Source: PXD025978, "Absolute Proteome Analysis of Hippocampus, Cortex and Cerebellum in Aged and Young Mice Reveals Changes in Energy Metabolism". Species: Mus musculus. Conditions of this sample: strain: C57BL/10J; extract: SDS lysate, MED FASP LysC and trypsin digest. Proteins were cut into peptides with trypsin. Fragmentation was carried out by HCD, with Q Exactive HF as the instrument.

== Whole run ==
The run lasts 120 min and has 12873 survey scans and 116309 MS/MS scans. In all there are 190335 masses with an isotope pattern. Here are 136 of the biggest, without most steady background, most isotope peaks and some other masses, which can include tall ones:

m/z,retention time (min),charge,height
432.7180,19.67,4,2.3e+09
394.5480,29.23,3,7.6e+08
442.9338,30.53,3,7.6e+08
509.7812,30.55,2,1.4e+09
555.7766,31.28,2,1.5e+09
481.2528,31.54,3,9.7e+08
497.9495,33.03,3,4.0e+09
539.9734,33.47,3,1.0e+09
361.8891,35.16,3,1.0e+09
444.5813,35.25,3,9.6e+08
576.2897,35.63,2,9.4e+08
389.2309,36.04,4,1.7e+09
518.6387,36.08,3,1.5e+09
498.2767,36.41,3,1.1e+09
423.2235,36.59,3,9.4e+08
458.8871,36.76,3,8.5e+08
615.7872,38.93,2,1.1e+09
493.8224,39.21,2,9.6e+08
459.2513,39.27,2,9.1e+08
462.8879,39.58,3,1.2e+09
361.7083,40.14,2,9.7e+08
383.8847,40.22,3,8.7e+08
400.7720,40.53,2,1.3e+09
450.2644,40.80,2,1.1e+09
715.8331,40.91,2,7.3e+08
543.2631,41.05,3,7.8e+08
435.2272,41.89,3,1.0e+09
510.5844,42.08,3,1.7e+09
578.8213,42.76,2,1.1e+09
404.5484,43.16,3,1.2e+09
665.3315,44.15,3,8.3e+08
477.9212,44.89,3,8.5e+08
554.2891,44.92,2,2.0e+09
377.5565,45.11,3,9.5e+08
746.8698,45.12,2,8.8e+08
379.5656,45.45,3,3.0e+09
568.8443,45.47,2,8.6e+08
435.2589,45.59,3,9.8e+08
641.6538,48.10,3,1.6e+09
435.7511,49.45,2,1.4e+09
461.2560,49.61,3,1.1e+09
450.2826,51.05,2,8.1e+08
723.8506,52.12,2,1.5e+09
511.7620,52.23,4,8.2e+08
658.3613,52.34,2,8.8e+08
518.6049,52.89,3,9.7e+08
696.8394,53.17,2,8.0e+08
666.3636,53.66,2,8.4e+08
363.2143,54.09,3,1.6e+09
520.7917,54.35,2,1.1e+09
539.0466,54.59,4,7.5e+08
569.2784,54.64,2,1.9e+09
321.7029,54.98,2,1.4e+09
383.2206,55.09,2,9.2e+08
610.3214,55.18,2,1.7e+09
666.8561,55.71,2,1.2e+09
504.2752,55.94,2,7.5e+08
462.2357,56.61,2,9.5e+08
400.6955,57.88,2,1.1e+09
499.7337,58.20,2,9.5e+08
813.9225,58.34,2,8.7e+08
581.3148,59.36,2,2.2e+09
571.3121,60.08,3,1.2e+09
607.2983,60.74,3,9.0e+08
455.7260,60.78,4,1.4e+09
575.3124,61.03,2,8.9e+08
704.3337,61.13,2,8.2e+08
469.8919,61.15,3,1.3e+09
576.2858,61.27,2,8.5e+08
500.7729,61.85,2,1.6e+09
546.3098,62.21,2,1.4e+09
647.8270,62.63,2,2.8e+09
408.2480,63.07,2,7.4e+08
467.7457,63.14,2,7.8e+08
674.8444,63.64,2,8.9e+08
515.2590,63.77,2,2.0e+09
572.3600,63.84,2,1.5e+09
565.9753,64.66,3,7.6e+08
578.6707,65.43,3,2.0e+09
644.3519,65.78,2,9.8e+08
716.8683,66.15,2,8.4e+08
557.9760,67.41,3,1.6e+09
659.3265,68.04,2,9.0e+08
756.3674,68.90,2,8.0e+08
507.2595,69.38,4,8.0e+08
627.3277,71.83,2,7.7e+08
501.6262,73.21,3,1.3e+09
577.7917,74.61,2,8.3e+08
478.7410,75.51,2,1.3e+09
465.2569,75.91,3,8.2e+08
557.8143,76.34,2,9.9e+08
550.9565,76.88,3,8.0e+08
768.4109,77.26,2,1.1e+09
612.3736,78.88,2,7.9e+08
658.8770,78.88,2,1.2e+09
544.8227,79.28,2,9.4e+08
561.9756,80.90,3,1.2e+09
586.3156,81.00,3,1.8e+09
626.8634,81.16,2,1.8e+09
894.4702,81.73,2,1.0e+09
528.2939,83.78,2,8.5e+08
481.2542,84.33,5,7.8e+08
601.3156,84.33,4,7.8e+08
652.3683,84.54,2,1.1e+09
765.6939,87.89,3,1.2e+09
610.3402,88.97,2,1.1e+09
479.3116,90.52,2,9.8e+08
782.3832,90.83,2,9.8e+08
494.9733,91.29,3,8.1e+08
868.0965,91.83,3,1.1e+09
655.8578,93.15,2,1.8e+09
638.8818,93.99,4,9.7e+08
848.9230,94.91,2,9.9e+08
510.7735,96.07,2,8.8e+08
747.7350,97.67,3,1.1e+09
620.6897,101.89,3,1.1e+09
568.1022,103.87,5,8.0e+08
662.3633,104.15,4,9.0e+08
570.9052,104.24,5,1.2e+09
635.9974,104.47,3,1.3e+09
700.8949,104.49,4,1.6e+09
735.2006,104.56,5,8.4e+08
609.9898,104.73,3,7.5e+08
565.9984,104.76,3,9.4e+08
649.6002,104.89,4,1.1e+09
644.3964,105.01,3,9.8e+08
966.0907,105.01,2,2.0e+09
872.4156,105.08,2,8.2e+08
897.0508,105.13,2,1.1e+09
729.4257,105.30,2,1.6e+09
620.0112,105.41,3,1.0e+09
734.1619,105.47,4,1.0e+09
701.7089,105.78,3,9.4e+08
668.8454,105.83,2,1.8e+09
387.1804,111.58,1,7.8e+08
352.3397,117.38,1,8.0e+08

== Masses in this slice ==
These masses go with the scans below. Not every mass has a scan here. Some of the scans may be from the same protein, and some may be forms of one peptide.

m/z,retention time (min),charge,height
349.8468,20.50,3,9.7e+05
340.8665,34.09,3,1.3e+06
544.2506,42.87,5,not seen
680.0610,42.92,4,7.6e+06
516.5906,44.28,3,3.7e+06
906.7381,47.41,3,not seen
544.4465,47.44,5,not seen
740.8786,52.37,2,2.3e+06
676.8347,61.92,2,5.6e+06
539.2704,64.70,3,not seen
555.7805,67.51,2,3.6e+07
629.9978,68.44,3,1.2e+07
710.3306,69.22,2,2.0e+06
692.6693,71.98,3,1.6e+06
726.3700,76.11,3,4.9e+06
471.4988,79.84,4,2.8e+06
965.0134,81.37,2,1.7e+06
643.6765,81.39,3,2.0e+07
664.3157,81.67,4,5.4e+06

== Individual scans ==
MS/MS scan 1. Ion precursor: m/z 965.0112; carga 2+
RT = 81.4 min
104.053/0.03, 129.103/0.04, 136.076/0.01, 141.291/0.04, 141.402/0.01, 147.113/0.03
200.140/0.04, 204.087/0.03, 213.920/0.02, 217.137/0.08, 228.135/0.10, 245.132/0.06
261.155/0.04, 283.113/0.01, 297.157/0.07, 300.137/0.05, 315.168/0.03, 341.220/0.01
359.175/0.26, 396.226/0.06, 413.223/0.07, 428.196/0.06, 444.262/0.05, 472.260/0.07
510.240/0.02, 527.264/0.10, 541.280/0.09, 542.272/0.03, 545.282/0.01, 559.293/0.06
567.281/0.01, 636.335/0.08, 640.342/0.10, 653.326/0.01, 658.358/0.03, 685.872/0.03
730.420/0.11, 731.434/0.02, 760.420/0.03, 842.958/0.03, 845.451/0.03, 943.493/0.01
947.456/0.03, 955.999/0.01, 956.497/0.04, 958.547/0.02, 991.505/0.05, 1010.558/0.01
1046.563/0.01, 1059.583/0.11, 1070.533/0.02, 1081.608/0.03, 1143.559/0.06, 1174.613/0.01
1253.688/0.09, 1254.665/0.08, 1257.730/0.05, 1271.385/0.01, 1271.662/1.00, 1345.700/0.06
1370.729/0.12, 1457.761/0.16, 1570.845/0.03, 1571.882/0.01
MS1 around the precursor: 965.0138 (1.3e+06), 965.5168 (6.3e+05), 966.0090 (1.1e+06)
Fragment matches:
m/z 147.11: y1 +K
m/z 261.16: y2 +N
m/z 730.42: y6
m/z 845.45: y7 +D
m/z 1059.58: y9 +TI
m/z 1174.61: y10 +D
m/z 1271.66: y11 +P
m/z 636.34: y11^2
m/z 1370.73: y12 +V
m/z 685.87: y12^2
m/z 1457.76: y13 +S
m/z 1570.85: y14 +L
m/z 842.96: y15^2 +N
m/z 245.13: b2 +MI
m/z 359.18: b3 +N
m/z 472.26: b4 +L
m/z 559.29: b5 +S
m/z 658.36: b6 +V
m/z 129.10: y1-H2O
m/z 541.28: b5-H2O
m/z 542.27: b5-NH3
m/z 640.34: b6-H2O
m/z 217.14: a2
m/z 444.26: a4
m/z 956.00: p-H2O^2
m/z 956.50: p-NH3^2
m/z 200.14: int IN-CO
m/z 228.14: int IN
m/z 297.16: int NLS-H2O
m/z 315.17: int NLS
m/z 341.22: int INL
m/z 104.05: imm M
Possible peptides:
1. MINLSVPDTIDERAINK	0.99

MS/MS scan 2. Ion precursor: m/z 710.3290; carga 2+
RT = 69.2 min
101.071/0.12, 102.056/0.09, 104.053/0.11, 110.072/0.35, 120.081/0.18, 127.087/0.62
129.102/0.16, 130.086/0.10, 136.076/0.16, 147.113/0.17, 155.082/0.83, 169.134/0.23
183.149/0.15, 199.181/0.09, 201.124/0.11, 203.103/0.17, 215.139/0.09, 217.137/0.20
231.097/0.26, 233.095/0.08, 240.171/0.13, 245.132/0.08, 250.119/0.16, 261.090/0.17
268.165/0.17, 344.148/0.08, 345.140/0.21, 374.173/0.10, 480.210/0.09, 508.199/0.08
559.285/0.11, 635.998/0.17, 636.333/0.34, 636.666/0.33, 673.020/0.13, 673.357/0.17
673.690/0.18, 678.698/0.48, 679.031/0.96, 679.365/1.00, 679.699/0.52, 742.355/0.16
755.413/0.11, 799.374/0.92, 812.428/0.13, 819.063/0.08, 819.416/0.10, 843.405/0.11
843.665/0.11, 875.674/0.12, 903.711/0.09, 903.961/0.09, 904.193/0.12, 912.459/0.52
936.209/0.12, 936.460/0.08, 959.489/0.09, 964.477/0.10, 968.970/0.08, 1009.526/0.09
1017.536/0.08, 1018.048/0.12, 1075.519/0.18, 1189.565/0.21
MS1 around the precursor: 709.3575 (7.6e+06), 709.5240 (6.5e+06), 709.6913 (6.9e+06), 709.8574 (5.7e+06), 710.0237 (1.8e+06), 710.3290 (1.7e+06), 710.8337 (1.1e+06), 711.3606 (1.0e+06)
Fragment matches:
m/z 742.36: y6
m/z 799.37: y7 +G
m/z 912.46: y8 +L
m/z 1075.52: y9 +Y
m/z 1189.57: y10 +N
m/z 231.10: b2 +TE
m/z 345.14: b3 +N
m/z 508.20: b4 +Y
m/z 203.10: a2
m/z 480.21: a4
m/z 102.06: imm E
m/z 120.08: imm F
m/z 136.08: imm Y
Possible peptides:
1. TENYLGGEYFAR	0.90

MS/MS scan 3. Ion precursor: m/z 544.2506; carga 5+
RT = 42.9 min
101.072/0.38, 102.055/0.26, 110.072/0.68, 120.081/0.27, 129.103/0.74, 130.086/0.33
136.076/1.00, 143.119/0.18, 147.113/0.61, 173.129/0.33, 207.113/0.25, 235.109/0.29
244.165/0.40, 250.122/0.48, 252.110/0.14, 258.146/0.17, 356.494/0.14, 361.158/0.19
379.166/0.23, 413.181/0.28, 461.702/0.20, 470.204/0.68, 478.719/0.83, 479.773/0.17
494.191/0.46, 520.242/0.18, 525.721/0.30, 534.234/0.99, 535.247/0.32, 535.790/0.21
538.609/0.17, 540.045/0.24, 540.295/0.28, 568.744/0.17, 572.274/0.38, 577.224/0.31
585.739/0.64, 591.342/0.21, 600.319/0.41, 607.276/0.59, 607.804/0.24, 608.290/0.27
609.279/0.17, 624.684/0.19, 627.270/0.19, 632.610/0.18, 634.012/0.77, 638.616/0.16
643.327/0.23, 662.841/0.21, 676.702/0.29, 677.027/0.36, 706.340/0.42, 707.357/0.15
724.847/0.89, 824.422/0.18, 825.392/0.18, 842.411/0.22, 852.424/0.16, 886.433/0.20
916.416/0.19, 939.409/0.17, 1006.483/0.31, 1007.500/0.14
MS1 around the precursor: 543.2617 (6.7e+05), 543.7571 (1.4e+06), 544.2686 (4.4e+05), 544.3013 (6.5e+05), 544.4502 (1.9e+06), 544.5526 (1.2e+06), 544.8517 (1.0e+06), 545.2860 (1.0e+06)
Fragment matches:
m/z 147.11: y1 +K
m/z 250.12: y2 +C
m/z 379.17: y3 +E
m/z 494.19: y4 +D
m/z 607.28: y5 +I
m/z 706.34: y6 +V
m/z 1006.48: y9 +NSV
m/z 572.27: y10^2 +H
m/z 607.80: y11^2 +A
m/z 724.85: y13^2 +YA
m/z 252.11: b2 +NH
m/z 413.18: b7^2
m/z 939.41: b8 +N
m/z 470.20: b8^2
m/z 534.23: b9^2 +Q
m/z 356.49: b9^3
m/z 585.74: b10^2 +C
m/z 129.10: y1-H2O
m/z 130.09: y1-NH3
m/z 361.16: y3-H2O
m/z 525.72: b9-NH3^2
m/z 577.22: b10-NH3^2
m/z 207.11: int YA-CO
m/z 235.11: int YA
m/z 101.07: imm Q
m/z 102.06: imm E
m/z 110.07: imm H
m/z 136.08: imm Y
Possible peptides:
1. NHRESNSNQCVYAAHNSVVIDECK	0.99

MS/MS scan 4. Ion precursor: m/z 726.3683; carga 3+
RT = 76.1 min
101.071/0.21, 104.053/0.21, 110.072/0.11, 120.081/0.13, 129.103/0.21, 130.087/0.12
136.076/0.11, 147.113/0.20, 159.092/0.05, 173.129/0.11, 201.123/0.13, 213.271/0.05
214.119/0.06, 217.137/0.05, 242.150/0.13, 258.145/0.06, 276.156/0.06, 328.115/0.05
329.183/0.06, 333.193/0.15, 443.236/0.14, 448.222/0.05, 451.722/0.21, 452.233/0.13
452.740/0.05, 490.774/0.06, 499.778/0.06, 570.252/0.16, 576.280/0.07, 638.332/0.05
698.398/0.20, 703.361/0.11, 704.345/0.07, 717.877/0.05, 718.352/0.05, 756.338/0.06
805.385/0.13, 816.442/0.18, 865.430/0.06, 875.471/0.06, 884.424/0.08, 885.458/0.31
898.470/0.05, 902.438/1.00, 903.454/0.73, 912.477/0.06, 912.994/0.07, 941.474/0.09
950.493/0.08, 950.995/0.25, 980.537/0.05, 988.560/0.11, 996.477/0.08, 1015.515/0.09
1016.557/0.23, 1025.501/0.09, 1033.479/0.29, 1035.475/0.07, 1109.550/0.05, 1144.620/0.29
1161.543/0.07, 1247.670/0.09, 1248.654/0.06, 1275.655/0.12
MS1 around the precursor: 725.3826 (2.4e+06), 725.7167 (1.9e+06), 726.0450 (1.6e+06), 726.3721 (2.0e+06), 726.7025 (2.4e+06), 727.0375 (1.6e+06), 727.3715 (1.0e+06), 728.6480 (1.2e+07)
Fragment matches:
m/z 147.11: y1 +K
m/z 333.19: y2 +W
m/z 448.22: y3 +D
m/z 576.28: y4 +Q
m/z 704.35: y5 +Q
m/z 805.39: y6 +T
m/z 902.44: y7 +P
m/z 451.72: y7^2
m/z 1033.48: y8 +M
m/z 1161.54: y9 +Q
m/z 201.12: b3^2 +MIR
m/z 703.36: b6 +SQS
m/z 816.44: b7 +L
m/z 1016.56: b9 +SL
m/z 1144.62: b10 +Q
m/z 1275.66: b11 +M
m/z 638.33: b11^2
m/z 865.43: b15^2
m/z 129.10: y1-H2O
m/z 130.09: y1-NH3
m/z 884.42: y7-H2O
m/z 885.46: b8-H2O
m/z 443.24: b8-H2O^2
m/z 499.78: b9-H2O^2
m/z 217.14: a2
m/z 988.56: a9
m/z 1247.67: a11
m/z 242.15: int LQ
m/z 329.18: int QSL
m/z 570.25: int PTQQD
m/z 756.34: int PTQQDW
m/z 101.07: imm Q
m/z 104.05: imm M
m/z 159.09: imm W
Possible peptides:
1. MIRSQSLSLQMPTQQDWK	0.99

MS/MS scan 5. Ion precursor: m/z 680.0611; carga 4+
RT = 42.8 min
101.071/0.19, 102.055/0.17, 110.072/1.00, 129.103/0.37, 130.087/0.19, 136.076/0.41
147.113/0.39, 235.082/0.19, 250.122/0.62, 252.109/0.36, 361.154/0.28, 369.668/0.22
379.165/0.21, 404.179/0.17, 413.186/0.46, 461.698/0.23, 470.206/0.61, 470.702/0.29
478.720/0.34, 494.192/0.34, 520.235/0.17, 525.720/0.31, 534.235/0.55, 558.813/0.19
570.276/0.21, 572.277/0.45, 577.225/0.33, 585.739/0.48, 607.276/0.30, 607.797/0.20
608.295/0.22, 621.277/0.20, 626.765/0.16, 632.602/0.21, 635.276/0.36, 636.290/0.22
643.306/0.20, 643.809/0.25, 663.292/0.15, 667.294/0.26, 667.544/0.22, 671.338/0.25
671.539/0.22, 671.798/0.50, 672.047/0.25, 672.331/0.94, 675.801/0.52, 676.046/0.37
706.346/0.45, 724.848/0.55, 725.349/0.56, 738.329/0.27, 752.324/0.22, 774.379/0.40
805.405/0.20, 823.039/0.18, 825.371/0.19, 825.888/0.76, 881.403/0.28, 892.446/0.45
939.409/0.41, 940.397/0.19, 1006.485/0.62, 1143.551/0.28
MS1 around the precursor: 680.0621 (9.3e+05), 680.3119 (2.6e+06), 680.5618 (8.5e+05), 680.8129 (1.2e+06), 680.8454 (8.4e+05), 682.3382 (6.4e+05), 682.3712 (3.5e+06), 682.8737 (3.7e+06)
Same neutral mass as scan 3, in a different charge state and at about the same time. Recurring here: that scan's y3, y4, y5, y6, y9, y10^2, y11^2 and y13^2.
Fragment matches:
m/z 147.11: y1 +K
m/z 250.12: y2 +C
m/z 379.17: y3 +E
m/z 494.19: y4 +D
m/z 607.28: y5 +I
m/z 706.35: y6 +V
m/z 805.41: y7 +V
m/z 892.45: y8 +S
m/z 1006.49: y9 +N
m/z 1143.55: y10 +H
m/z 572.28: y10^2
m/z 607.80: y11^2 +A
m/z 724.85: y13^2 +YA
m/z 774.38: y14^2 +V
m/z 825.89: y15^2 +C
m/z 252.11: b2 +NH
m/z 738.33: b6
m/z 369.67: b6^2
m/z 413.19: b7^2 +S
m/z 939.41: b8 +N
m/z 470.21: b8^2
m/z 534.24: b9^2 +Q
m/z 585.74: b10^2 +C
m/z 635.28: b11^2 +V
m/z 752.32: b13^2 +YA
m/z 129.10: y1-H2O
m/z 130.09: y1-NH3
m/z 361.15: y3-H2O
m/z 881.40: y16-NH3^2
m/z 235.08: b2-NH3
m/z 404.18: b7-H2O^2
m/z 461.70: b8-NH3^2
m/z 525.72: b9-NH3^2
m/z 577.23: b10-NH3^2
m/z 626.77: b11-NH3^2
m/z 675.80: p-NH3^4
m/z 101.07: imm Q
m/z 102.06: imm E
m/z 110.07: imm H
m/z 136.08: imm Y
m/z 608.30: y11^2 13C
m/z 725.35: y13^2 13C
Possible peptides:
1. NHRESNSNQCVYAAHNSVVIDECK	0.99

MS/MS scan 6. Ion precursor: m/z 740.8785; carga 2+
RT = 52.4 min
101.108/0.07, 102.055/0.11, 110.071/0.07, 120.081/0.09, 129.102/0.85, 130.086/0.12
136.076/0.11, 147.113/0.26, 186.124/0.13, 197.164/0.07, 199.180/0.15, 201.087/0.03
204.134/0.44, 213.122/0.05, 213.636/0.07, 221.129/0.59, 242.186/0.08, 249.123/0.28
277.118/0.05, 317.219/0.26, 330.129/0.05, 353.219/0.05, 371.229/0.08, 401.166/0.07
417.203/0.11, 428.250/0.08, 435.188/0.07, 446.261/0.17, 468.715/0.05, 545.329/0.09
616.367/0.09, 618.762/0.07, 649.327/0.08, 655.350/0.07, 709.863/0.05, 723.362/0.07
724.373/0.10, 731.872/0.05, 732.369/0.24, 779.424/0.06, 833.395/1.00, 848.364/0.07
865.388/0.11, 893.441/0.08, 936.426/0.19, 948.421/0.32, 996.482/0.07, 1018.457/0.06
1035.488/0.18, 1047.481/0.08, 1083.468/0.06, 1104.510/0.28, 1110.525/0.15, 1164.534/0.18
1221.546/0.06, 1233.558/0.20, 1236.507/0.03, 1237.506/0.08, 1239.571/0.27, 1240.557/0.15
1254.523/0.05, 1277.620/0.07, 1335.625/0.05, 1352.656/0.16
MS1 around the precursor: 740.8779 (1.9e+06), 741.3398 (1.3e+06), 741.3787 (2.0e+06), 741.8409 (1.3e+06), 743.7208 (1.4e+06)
Fragment matches:
m/z 147.11: y1 +K
m/z 204.13: y2 +G
m/z 317.22: y3 +L
m/z 446.26: y4 +E
m/z 545.33: y5 +V
m/z 616.37: y6 +A
m/z 779.42: y7 +Y
m/z 996.48: y9 +CN
m/z 1110.53: y10 +N
m/z 1239.57: y11 +E
m/z 1352.66: y12 +I
m/z 242.19: b2 +KI
m/z 371.23: b3 +E
m/z 865.39: b7
m/z 936.43: b8 +A
m/z 468.72: b8^2
m/z 1035.49: b9 +V
m/z 1164.53: b10 +E
m/z 1277.62: b11 +L
m/z 129.10: y1-H2O
m/z 130.09: y1-NH3
m/z 186.12: y2-H2O
m/z 428.25: y4-H2O
m/z 1335.63: y12-NH3
m/z 353.22: b3-H2O
m/z 848.36: b7-NH3
m/z 101.11: a1
m/z 731.87: p-H2O^2
m/z 732.37: p-NH3^2
m/z 102.06: imm E
m/z 136.08: imm Y
Possible peptides:
1. KIENCNYAVELGK	0.50
2. KLENCNYAVELGK	0.50
The I/L forms fit the peaks equally well.

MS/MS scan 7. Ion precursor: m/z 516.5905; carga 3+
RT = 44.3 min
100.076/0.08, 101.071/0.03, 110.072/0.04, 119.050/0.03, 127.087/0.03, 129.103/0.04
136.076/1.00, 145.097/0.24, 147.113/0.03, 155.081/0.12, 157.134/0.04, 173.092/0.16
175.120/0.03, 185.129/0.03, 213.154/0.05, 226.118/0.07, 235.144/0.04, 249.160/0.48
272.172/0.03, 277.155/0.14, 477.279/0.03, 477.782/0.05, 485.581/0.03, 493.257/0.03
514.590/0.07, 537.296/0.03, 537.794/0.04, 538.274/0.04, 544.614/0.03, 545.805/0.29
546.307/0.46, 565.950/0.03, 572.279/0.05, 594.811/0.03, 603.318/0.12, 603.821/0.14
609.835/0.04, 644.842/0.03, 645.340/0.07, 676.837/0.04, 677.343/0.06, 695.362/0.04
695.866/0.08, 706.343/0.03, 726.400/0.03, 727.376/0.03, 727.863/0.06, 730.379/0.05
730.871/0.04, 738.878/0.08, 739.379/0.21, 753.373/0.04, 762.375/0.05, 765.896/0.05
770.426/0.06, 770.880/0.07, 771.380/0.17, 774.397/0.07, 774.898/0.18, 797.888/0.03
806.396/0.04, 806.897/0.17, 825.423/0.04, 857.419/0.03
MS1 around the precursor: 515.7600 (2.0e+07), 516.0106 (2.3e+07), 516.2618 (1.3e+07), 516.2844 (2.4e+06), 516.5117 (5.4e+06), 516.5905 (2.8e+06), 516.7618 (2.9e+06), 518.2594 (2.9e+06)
Fragment matches:
m/z 147.11: y1 +K
m/z 706.34: y6
m/z 572.28: y10^2
m/z 129.10: y1-H2O
m/z 235.14: a2
m/z 110.07: imm H
m/z 136.08: imm Y
Possible peptides:
1. VYAAHNSVVIDECK	0.25
2. RASSRSEHSGGTSTK	0.15
3. something unlisted	0.60
Another sequence also explains some of the peaks.

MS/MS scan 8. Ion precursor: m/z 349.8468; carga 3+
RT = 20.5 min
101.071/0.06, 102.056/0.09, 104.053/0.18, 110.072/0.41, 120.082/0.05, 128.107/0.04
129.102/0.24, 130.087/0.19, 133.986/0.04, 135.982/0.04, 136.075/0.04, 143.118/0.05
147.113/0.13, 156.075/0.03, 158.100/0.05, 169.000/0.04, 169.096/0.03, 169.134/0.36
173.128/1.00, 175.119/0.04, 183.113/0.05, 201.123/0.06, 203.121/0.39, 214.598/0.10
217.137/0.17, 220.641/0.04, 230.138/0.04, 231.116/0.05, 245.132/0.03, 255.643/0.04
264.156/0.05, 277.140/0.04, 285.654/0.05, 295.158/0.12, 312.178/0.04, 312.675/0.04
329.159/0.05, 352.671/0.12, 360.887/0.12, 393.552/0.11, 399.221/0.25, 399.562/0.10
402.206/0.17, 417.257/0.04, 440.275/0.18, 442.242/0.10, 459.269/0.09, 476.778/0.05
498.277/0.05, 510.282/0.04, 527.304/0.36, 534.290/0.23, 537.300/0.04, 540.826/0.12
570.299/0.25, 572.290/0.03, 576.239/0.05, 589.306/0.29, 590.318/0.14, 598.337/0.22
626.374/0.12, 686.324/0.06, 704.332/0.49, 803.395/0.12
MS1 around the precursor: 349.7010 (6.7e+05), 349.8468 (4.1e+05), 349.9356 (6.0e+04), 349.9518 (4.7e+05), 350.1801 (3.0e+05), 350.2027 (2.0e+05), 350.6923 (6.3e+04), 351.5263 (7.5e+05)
Fragment matches:
m/z 147.11: y1 +K
m/z 417.26: y3 +RN
m/z 589.31: y5 +GD
m/z 295.16: y5^2
m/z 704.33: y6 +D
m/z 352.67: y6^2
m/z 803.40: y7 +V
m/z 402.21: y7^2
m/z 245.13: b2 +LM
m/z 129.10: y1-H2O
m/z 130.09: y1-NH3
m/z 686.32: y6-H2O
m/z 217.14: a2
m/z 329.16: int GDR
m/z 104.05: imm M
Possible peptides:
1. LMVDGDRNK	0.99

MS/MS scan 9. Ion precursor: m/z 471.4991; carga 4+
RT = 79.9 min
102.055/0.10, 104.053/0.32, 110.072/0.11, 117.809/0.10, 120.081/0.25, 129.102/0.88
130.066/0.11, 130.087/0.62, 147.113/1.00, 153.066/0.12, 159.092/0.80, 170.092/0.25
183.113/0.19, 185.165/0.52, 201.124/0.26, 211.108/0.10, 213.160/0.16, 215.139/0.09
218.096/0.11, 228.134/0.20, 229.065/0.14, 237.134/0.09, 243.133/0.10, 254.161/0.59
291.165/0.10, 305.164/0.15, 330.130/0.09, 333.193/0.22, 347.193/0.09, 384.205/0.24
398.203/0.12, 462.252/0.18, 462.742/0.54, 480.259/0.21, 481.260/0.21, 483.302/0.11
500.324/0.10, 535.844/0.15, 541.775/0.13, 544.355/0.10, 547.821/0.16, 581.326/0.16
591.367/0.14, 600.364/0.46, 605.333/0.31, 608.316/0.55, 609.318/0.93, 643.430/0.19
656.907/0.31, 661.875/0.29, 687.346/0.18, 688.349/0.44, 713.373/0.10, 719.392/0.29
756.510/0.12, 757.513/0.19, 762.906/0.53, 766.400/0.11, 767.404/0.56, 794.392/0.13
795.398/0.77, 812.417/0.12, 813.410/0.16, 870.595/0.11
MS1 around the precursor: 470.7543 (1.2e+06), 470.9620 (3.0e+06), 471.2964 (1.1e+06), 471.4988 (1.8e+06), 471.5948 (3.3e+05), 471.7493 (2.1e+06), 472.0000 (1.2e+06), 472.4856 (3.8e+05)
Fragment matches:
m/z 147.11: y1 +K
m/z 347.19: y3 +AE
m/z 483.30: y8^2
m/z 547.82: y9^2 +E
m/z 605.33: y10^2 +D
m/z 661.88: y11^2 +L
m/z 719.39: y12^2 +D
m/z 762.91: y13^2 +S
m/z 228.13: b2 +LN
m/z 129.10: y1-H2O
m/z 130.09: y1-NH3
m/z 130.07: y2-NH3^2
m/z 211.11: b2-NH3
m/z 102.06: imm E
m/z 104.05: imm M
m/z 110.07: imm H
Possible peptides:
1. LNMSDLDEHVRLLAEK	0.99

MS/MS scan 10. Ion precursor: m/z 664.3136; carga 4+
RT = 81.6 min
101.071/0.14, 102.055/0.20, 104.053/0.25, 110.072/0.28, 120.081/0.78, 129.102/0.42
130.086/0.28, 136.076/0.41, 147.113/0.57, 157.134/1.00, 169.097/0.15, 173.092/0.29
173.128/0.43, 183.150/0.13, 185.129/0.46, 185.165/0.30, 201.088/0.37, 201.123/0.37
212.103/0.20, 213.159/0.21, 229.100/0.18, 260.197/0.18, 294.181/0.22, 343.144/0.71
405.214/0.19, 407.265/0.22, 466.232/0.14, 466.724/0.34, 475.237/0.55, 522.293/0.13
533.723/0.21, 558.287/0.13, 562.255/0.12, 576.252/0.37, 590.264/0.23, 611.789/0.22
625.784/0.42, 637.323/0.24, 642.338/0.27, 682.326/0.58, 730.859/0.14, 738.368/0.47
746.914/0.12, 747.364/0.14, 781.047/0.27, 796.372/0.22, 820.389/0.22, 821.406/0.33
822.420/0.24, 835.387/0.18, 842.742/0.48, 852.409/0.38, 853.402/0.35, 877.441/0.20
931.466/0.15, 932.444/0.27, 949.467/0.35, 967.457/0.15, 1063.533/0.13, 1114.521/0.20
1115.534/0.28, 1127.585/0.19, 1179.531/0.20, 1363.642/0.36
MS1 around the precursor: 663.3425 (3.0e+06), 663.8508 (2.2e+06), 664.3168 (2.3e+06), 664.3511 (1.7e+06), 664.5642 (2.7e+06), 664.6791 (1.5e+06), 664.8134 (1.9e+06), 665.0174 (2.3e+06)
Fragment matches:
m/z 147.11: y1 +K
m/z 294.18: y2 +F
m/z 407.27: y3 +L
m/z 522.29: y4 +D
m/z 637.32: y5 +D
m/z 738.37: y6 +T
m/z 852.41: y7 +N
m/z 949.47: y8 +P
m/z 475.24: y8^2
m/z 185.13: b2 +AL
m/z 576.25: b10^2
m/z 625.78: b11^2 +V
m/z 1363.64: b12 +I
m/z 682.33: b12^2
m/z 730.86: b13^2 +P
m/z 796.37: b14^2 +M
m/z 853.40: b15^2 +N
m/z 129.10: y1-H2O
m/z 130.09: y1-NH3
m/z 835.39: y7-NH3
m/z 932.44: y8-NH3
m/z 466.23: y8-H2O^2
m/z 466.72: y8-NH3^2
m/z 157.13: a2
m/z 185.17: int VI-CO
m/z 212.10: int NP
m/z 213.16: int VI
m/z 229.10: int PM
m/z 343.14: int PMN
m/z 102.06: imm E
m/z 104.05: imm M
m/z 110.07: imm H
m/z 120.08: imm F
Possible peptides:
1. ALENDPDCRHVIPMNPNTDDLFK	0.99

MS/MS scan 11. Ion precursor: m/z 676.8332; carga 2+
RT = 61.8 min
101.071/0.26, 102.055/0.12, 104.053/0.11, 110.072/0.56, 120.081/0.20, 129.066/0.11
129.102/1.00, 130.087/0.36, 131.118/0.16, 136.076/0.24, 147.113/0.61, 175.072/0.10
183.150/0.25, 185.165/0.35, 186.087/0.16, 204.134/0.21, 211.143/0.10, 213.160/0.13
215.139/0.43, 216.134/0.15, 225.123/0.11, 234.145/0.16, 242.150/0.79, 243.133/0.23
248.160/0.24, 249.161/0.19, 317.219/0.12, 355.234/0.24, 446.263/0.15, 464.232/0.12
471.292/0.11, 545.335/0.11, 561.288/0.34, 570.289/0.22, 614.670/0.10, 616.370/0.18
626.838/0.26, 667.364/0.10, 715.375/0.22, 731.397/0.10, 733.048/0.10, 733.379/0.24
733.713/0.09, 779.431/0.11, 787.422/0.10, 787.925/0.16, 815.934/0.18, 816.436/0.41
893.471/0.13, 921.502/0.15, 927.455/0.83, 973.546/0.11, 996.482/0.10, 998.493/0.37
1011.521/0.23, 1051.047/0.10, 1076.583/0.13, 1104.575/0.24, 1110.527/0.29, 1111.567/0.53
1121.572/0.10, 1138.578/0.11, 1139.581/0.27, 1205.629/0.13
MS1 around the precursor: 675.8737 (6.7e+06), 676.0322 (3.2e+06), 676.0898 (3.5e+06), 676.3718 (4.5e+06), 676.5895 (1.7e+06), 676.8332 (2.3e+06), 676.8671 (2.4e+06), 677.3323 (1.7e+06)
Fragment matches:
m/z 147.11: y1 +K
m/z 204.13: y2 +G
m/z 317.22: y3 +L
m/z 446.26: y4 +E
m/z 545.34: y5 +V
m/z 616.37: y6 +A
m/z 779.43: y7 +Y
m/z 893.47: y8 +N
m/z 996.48: y9 +C
m/z 1110.53: y10 +N
m/z 243.13: b2 +IE
m/z 129.10: y1-H2O
m/z 130.09: y1-NH3
m/z 225.12: b2-H2O
m/z 215.14: a2
m/z 102.06: imm E
m/z 136.08: imm Y
Possible peptides:
1. IENCNYAVELGK	0.50
2. LENCNYAVELGK	0.50
The I/L forms fit the peaks equally well.

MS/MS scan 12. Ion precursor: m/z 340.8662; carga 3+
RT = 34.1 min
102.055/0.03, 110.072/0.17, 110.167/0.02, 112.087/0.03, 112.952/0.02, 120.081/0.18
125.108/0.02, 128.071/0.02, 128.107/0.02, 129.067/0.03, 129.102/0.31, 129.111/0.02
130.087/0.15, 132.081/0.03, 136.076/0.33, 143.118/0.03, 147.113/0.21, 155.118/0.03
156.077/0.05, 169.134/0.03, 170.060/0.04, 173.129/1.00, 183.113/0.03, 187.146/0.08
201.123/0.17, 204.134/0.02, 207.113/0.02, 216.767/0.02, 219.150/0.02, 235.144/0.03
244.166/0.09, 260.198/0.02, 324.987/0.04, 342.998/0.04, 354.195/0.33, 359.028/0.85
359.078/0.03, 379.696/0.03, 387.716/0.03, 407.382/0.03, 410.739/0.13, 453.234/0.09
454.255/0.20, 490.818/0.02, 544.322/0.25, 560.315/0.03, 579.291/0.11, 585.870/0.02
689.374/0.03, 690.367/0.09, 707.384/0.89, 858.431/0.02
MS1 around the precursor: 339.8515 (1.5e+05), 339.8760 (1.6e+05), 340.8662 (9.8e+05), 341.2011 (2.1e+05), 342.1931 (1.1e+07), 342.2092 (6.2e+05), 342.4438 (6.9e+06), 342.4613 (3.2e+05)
Fragment matches:
m/z 147.11: y1 +K
m/z 244.17: y2 +P
m/z 544.32: y5 +GRS
m/z 707.38: y6 +Y
m/z 354.20: y6^2
m/z 410.74: y7^2 +I
m/z 454.26: y8^2 +S
m/z 201.12: b2 +LS
m/z 129.10: y1-H2O
m/z 130.09: y1-NH3
m/z 235.14: y4-H2O^2
m/z 689.37: y6-H2O
m/z 690.37: y6-NH3
m/z 183.11: b2-H2O
m/z 173.13: a2
m/z 112.09: imm R-NH3
m/z 136.08: imm Y
Possible peptides:
1. LSIYGRSPK	0.95

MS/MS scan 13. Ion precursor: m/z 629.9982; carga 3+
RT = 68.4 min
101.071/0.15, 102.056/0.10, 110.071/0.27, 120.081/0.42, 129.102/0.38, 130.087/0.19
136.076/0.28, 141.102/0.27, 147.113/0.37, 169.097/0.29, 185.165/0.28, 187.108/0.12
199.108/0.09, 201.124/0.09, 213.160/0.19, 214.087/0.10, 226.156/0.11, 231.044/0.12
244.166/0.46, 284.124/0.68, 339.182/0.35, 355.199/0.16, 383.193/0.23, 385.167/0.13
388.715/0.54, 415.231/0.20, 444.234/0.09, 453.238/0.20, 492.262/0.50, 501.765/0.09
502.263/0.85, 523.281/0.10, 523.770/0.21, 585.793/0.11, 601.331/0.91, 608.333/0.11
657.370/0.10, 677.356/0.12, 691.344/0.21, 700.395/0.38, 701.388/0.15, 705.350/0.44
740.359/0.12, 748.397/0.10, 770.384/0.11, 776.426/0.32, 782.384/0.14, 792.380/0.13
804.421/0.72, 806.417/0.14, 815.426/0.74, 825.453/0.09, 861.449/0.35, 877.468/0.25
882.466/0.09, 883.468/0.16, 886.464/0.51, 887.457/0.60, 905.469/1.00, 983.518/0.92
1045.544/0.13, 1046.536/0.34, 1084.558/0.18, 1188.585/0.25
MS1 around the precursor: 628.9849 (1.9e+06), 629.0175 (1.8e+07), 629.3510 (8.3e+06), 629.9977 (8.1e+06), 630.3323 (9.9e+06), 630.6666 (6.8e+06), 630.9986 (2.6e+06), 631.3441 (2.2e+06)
Fragment matches:
m/z 147.11: y1 +K
m/z 244.17: y2 +P
m/z 415.23: y4 +GN
m/z 502.26: y5 +S
m/z 601.33: y6 +V
m/z 700.40: y7 +V
m/z 815.43: y8 +D
m/z 886.46: y9 +A
m/z 983.52: y10 +P
m/z 492.26: y10^2
m/z 1084.56: y11 +T
m/z 705.35: b6
m/z 804.42: b7 +V
m/z 905.47: b8 +T
m/z 453.24: b8^2
m/z 501.77: b9^2 +P
m/z 1188.59: b11 +AD
m/z 129.10: y1-H2O
m/z 130.09: y1-NH3
m/z 226.16: y2-H2O
m/z 887.46: b8-H2O
m/z 444.23: b8-H2O^2
m/z 585.79: b11-H2O^2
m/z 677.36: a6
m/z 776.43: a7
m/z 877.47: a8
m/z 141.10: int PA-CO
m/z 169.10: int PA
m/z 187.11: int VS
m/z 199.11: int TP
m/z 201.12: int VT
m/z 284.12: int PAD
m/z 383.19: int PADV
m/z 101.07: imm Q
m/z 120.08: imm F
Possible peptides:
1. LGCRQFVTPADVVSGNPK	0.99

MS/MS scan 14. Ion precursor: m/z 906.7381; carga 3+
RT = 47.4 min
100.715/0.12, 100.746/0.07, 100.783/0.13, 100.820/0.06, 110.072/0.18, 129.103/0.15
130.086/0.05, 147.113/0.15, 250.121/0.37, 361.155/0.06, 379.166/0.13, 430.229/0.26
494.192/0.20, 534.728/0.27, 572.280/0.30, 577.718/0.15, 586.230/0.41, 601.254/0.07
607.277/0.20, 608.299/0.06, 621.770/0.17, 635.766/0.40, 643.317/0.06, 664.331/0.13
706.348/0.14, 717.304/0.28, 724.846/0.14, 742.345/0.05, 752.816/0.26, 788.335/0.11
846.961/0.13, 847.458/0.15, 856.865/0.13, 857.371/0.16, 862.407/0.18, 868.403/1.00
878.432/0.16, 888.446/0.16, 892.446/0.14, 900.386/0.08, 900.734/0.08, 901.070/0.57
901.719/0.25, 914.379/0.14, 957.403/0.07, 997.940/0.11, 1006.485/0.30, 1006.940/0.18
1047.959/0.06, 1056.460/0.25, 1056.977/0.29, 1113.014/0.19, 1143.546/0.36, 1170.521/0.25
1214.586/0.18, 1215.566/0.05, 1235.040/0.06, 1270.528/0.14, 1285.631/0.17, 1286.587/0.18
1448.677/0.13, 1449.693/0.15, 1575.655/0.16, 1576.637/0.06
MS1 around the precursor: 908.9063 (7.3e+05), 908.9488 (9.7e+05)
Fragment matches:
m/z 147.11: y1 +K
m/z 250.12: y2 +C
m/z 379.17: y3 +E
m/z 494.19: y4 +D
m/z 607.28: y5 +I
m/z 706.35: y6 +V
m/z 892.45: y8 +SV
m/z 1006.49: y9 +N
m/z 1143.55: y10 +H
m/z 572.28: y10^2
m/z 1214.59: y11 +A
m/z 1285.63: y12 +A
m/z 643.32: y12^2
m/z 1448.68: y13 +Y
m/z 724.85: y13^2
m/z 1047.96: y19^2
m/z 534.73: b9^2
m/z 586.23: b10^2 +C
m/z 1270.53: b11 +V
m/z 635.77: b11^2
m/z 717.30: b12^2 +Y
m/z 752.82: b13^2 +A
m/z 1575.66: b14 +A
m/z 788.34: b14^2
m/z 856.87: b15^2 +H
m/z 957.40: b17^2 +NS
m/z 1006.94: b18^2 +V
m/z 1056.46: b19^2 +V
m/z 1113.01: b20^2 +I
m/z 1170.52: b21^2 +D
m/z 1235.04: b22^2 +E
m/z 129.10: y1-H2O
m/z 130.09: y1-NH3
m/z 361.16: y3-H2O
m/z 577.72: b10-NH3^2
m/z 997.94: b18-H2O^2
m/z 900.73: p-H2O^3
m/z 901.07: p-NH3^3
m/z 110.07: imm H
m/z 857.37: b15^2 13C
m/z 1449.69: y13 13C
Possible peptides:
1. NHRESN(+0.98)SNQCVYAAHNSVVIDECK	0.40
2. NHRESNSN(+0.98)QCVYAAHNSVVIDECK	0.35
3. N(+0.98)HRESNSNQCVYAAHNSVVIDECK	0.15
4. NHRESNSNQ(+0.98)CVYAAHNSVVIDECK	0.05
Positional isomers that this scan does not fully resolve.

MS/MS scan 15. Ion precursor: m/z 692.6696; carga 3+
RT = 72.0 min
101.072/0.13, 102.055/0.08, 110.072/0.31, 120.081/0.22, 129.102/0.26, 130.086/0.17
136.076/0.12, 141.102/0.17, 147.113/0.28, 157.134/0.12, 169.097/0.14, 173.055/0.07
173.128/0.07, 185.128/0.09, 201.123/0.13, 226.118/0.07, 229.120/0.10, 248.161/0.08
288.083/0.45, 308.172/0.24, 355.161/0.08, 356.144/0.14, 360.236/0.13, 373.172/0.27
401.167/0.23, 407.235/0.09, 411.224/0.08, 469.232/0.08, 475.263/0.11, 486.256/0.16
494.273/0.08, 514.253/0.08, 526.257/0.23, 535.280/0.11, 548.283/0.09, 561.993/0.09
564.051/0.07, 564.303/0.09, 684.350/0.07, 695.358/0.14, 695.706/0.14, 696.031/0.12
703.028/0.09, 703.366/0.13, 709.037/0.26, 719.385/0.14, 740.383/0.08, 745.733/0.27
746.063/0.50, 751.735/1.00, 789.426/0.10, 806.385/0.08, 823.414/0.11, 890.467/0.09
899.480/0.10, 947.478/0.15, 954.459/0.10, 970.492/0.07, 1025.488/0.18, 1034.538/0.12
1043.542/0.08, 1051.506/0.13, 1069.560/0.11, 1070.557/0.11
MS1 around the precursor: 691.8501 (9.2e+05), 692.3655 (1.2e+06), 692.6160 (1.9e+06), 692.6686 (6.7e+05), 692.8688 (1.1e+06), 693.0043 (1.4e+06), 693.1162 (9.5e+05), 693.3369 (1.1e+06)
Fragment matches:
m/z 147.11: y1 +K
m/z 248.16: y2 +T
m/z 411.22: y3 +Y
m/z 548.28: y4 +H
m/z 695.36: y5 +F
m/z 823.41: y6 +Q
m/z 954.46: y7 +M
m/z 1051.51: y8 +P
m/z 526.26: y8^2
m/z 308.17: b3 +GLH
m/z 407.24: b4 +V
m/z 494.27: b5 +S
m/z 1025.49: b10
m/z 129.10: y1-H2O
m/z 130.09: y1-NH3
m/z 806.39: y6-NH3
m/z 101.07: imm Q
m/z 110.07: imm H
m/z 120.08: imm F
m/z 136.08: imm Y
Possible peptides:
1. GLHVSLSTDDPMQFHYTK	0.99

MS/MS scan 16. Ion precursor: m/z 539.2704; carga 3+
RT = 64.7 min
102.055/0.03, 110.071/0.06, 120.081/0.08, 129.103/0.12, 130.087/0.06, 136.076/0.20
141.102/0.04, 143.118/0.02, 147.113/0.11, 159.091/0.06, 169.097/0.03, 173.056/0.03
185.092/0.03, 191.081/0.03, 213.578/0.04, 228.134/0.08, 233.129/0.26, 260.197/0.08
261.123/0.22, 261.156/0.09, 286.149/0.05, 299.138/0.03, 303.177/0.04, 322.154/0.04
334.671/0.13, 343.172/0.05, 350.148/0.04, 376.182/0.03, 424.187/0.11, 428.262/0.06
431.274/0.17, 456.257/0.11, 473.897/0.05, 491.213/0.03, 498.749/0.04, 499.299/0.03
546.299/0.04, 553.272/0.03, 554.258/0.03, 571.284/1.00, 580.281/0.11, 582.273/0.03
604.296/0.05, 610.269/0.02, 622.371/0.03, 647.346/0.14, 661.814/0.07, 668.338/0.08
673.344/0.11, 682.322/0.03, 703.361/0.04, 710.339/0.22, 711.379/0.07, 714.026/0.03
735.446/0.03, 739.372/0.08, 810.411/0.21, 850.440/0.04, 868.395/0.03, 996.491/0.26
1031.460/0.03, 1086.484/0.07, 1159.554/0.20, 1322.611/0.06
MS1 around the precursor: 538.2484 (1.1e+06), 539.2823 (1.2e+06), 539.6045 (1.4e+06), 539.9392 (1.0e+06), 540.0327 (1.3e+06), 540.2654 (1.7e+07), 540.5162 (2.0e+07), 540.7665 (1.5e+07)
Fragment matches: -
Possible peptides: no reliable match
Seems to contain ions of: REGIDPAPYYWYTDQRK (4+), giving y1 147.11, b2 286.15, b3 343.17, y3 431.27, b4 456.26, y4 546.30, b5 571.28, y5 647.35, b6 668.34, b7 739.37, y6 810.41, y7 996.49, y8 1159.55, y9 1322.61

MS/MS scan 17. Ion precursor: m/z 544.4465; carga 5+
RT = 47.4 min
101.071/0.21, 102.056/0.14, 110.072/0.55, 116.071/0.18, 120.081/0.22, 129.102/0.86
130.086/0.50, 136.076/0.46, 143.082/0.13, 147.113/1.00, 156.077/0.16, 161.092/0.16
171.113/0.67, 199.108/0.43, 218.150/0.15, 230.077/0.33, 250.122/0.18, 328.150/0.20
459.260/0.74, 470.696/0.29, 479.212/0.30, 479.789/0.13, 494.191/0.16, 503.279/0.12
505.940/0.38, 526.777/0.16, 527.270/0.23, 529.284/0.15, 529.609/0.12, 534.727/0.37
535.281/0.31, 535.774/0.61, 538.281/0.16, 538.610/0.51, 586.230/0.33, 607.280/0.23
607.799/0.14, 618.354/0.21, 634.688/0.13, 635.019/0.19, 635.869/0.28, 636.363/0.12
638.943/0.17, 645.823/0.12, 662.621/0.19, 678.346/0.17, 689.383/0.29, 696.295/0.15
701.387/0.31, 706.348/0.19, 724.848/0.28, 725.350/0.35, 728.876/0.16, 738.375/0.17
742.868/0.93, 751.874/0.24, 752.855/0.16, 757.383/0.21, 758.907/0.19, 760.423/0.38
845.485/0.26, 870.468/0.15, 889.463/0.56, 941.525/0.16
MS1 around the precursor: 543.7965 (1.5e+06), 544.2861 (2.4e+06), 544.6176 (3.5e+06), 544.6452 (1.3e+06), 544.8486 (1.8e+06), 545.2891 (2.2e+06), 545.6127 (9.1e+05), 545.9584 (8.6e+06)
Fragment matches:
m/z 147.11: y1 +K
m/z 250.12: y2 +C
m/z 494.19: y4 +DE
m/z 607.28: y5 +I
m/z 706.35: y6 +V
m/z 607.80: y11^2
m/z 724.85: y13^2 +YA
m/z 470.70: b8^2
m/z 534.73: b9^2 +Q
m/z 586.23: b10^2 +C
m/z 129.10: y1-H2O
m/z 130.09: y1-NH3
m/z 101.07: imm Q
m/z 102.06: imm E
m/z 110.07: imm H
m/z 136.08: imm Y
m/z 725.35: y13^2 13C
Possible peptides:
1. N(+0.98)HRESNSNQCVYAAHNSVVIDECK	0.40
2. NHRESN(+0.98)SNQCVYAAHNSVVIDECK	0.25
3. NHRESNSN(+0.98)QCVYAAHNSVVIDECK	0.20
4. something unlisted	0.15
Positional isomers that this scan does not fully resolve.

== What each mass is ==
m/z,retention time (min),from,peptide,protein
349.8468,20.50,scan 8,LMVDGDRNK,Pls3
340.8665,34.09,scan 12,LSIYGRSPK,Ampd3
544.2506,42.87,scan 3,NHRESNSNQCVYAAHNSVVIDECK,Slc1a2
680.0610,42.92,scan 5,NHRESNSNQCVYAAHNSVVIDECK,Slc1a2
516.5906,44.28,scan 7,VYAAHNSVVIDECK (only a guess),"Slc1a2, if the peptide is right"
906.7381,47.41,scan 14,NHRESN(+0.98)SNQCVYAAHNSVVIDECK (site uncertain),Slc1a2
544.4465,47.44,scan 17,N(+0.98)HRESNSNQCVYAAHNSVVIDECK (site uncertain),Slc1a2
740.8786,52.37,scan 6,KIENCNYAVELGK (I or L uncertain),Pls3 (or a close relative)
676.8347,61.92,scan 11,IENCNYAVELGK (I or L uncertain),Pls3 (or a close relative)
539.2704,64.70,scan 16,unlabelled,-
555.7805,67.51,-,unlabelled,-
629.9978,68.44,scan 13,LGCRQFVTPADVVSGNPK,Pls3 (or a close relative)
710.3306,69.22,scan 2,TENYLGGEYFAR,Ampd3
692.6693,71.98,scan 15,GLHVSLSTDDPMQFHYTK,Ampd3
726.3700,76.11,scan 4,MIRSQSLSLQMPTQQDWK,Ampd3
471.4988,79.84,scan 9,LNMSDLDEHVRLLAEK,Ampd3
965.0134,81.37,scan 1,MINLSVPDTIDERAINK,Pls3
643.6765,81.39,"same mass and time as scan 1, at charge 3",MINLSVPDTIDERAINK,Pls3
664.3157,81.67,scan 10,ALENDPDCRHVIPMNPNTDDLFK,Pls3

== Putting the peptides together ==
- Scans 1, 6, 8, 10, 11 and 13: 6 peptides of Plastin-3 (Pls3, Q99K51). These scans cover residues 60-68, 136-158, 169-185, 347-364 and 459-471 of its 630 residues. 3 of the peptides could also come from a close relative.
- Scans 2, 4, 9, 12 and 15: 5 peptides of AMP deaminase 3 (Ampd3, O08739). These scans cover residues 8-23, 80-97, 407-418, 439-447 and 654-671 of its 766 residues.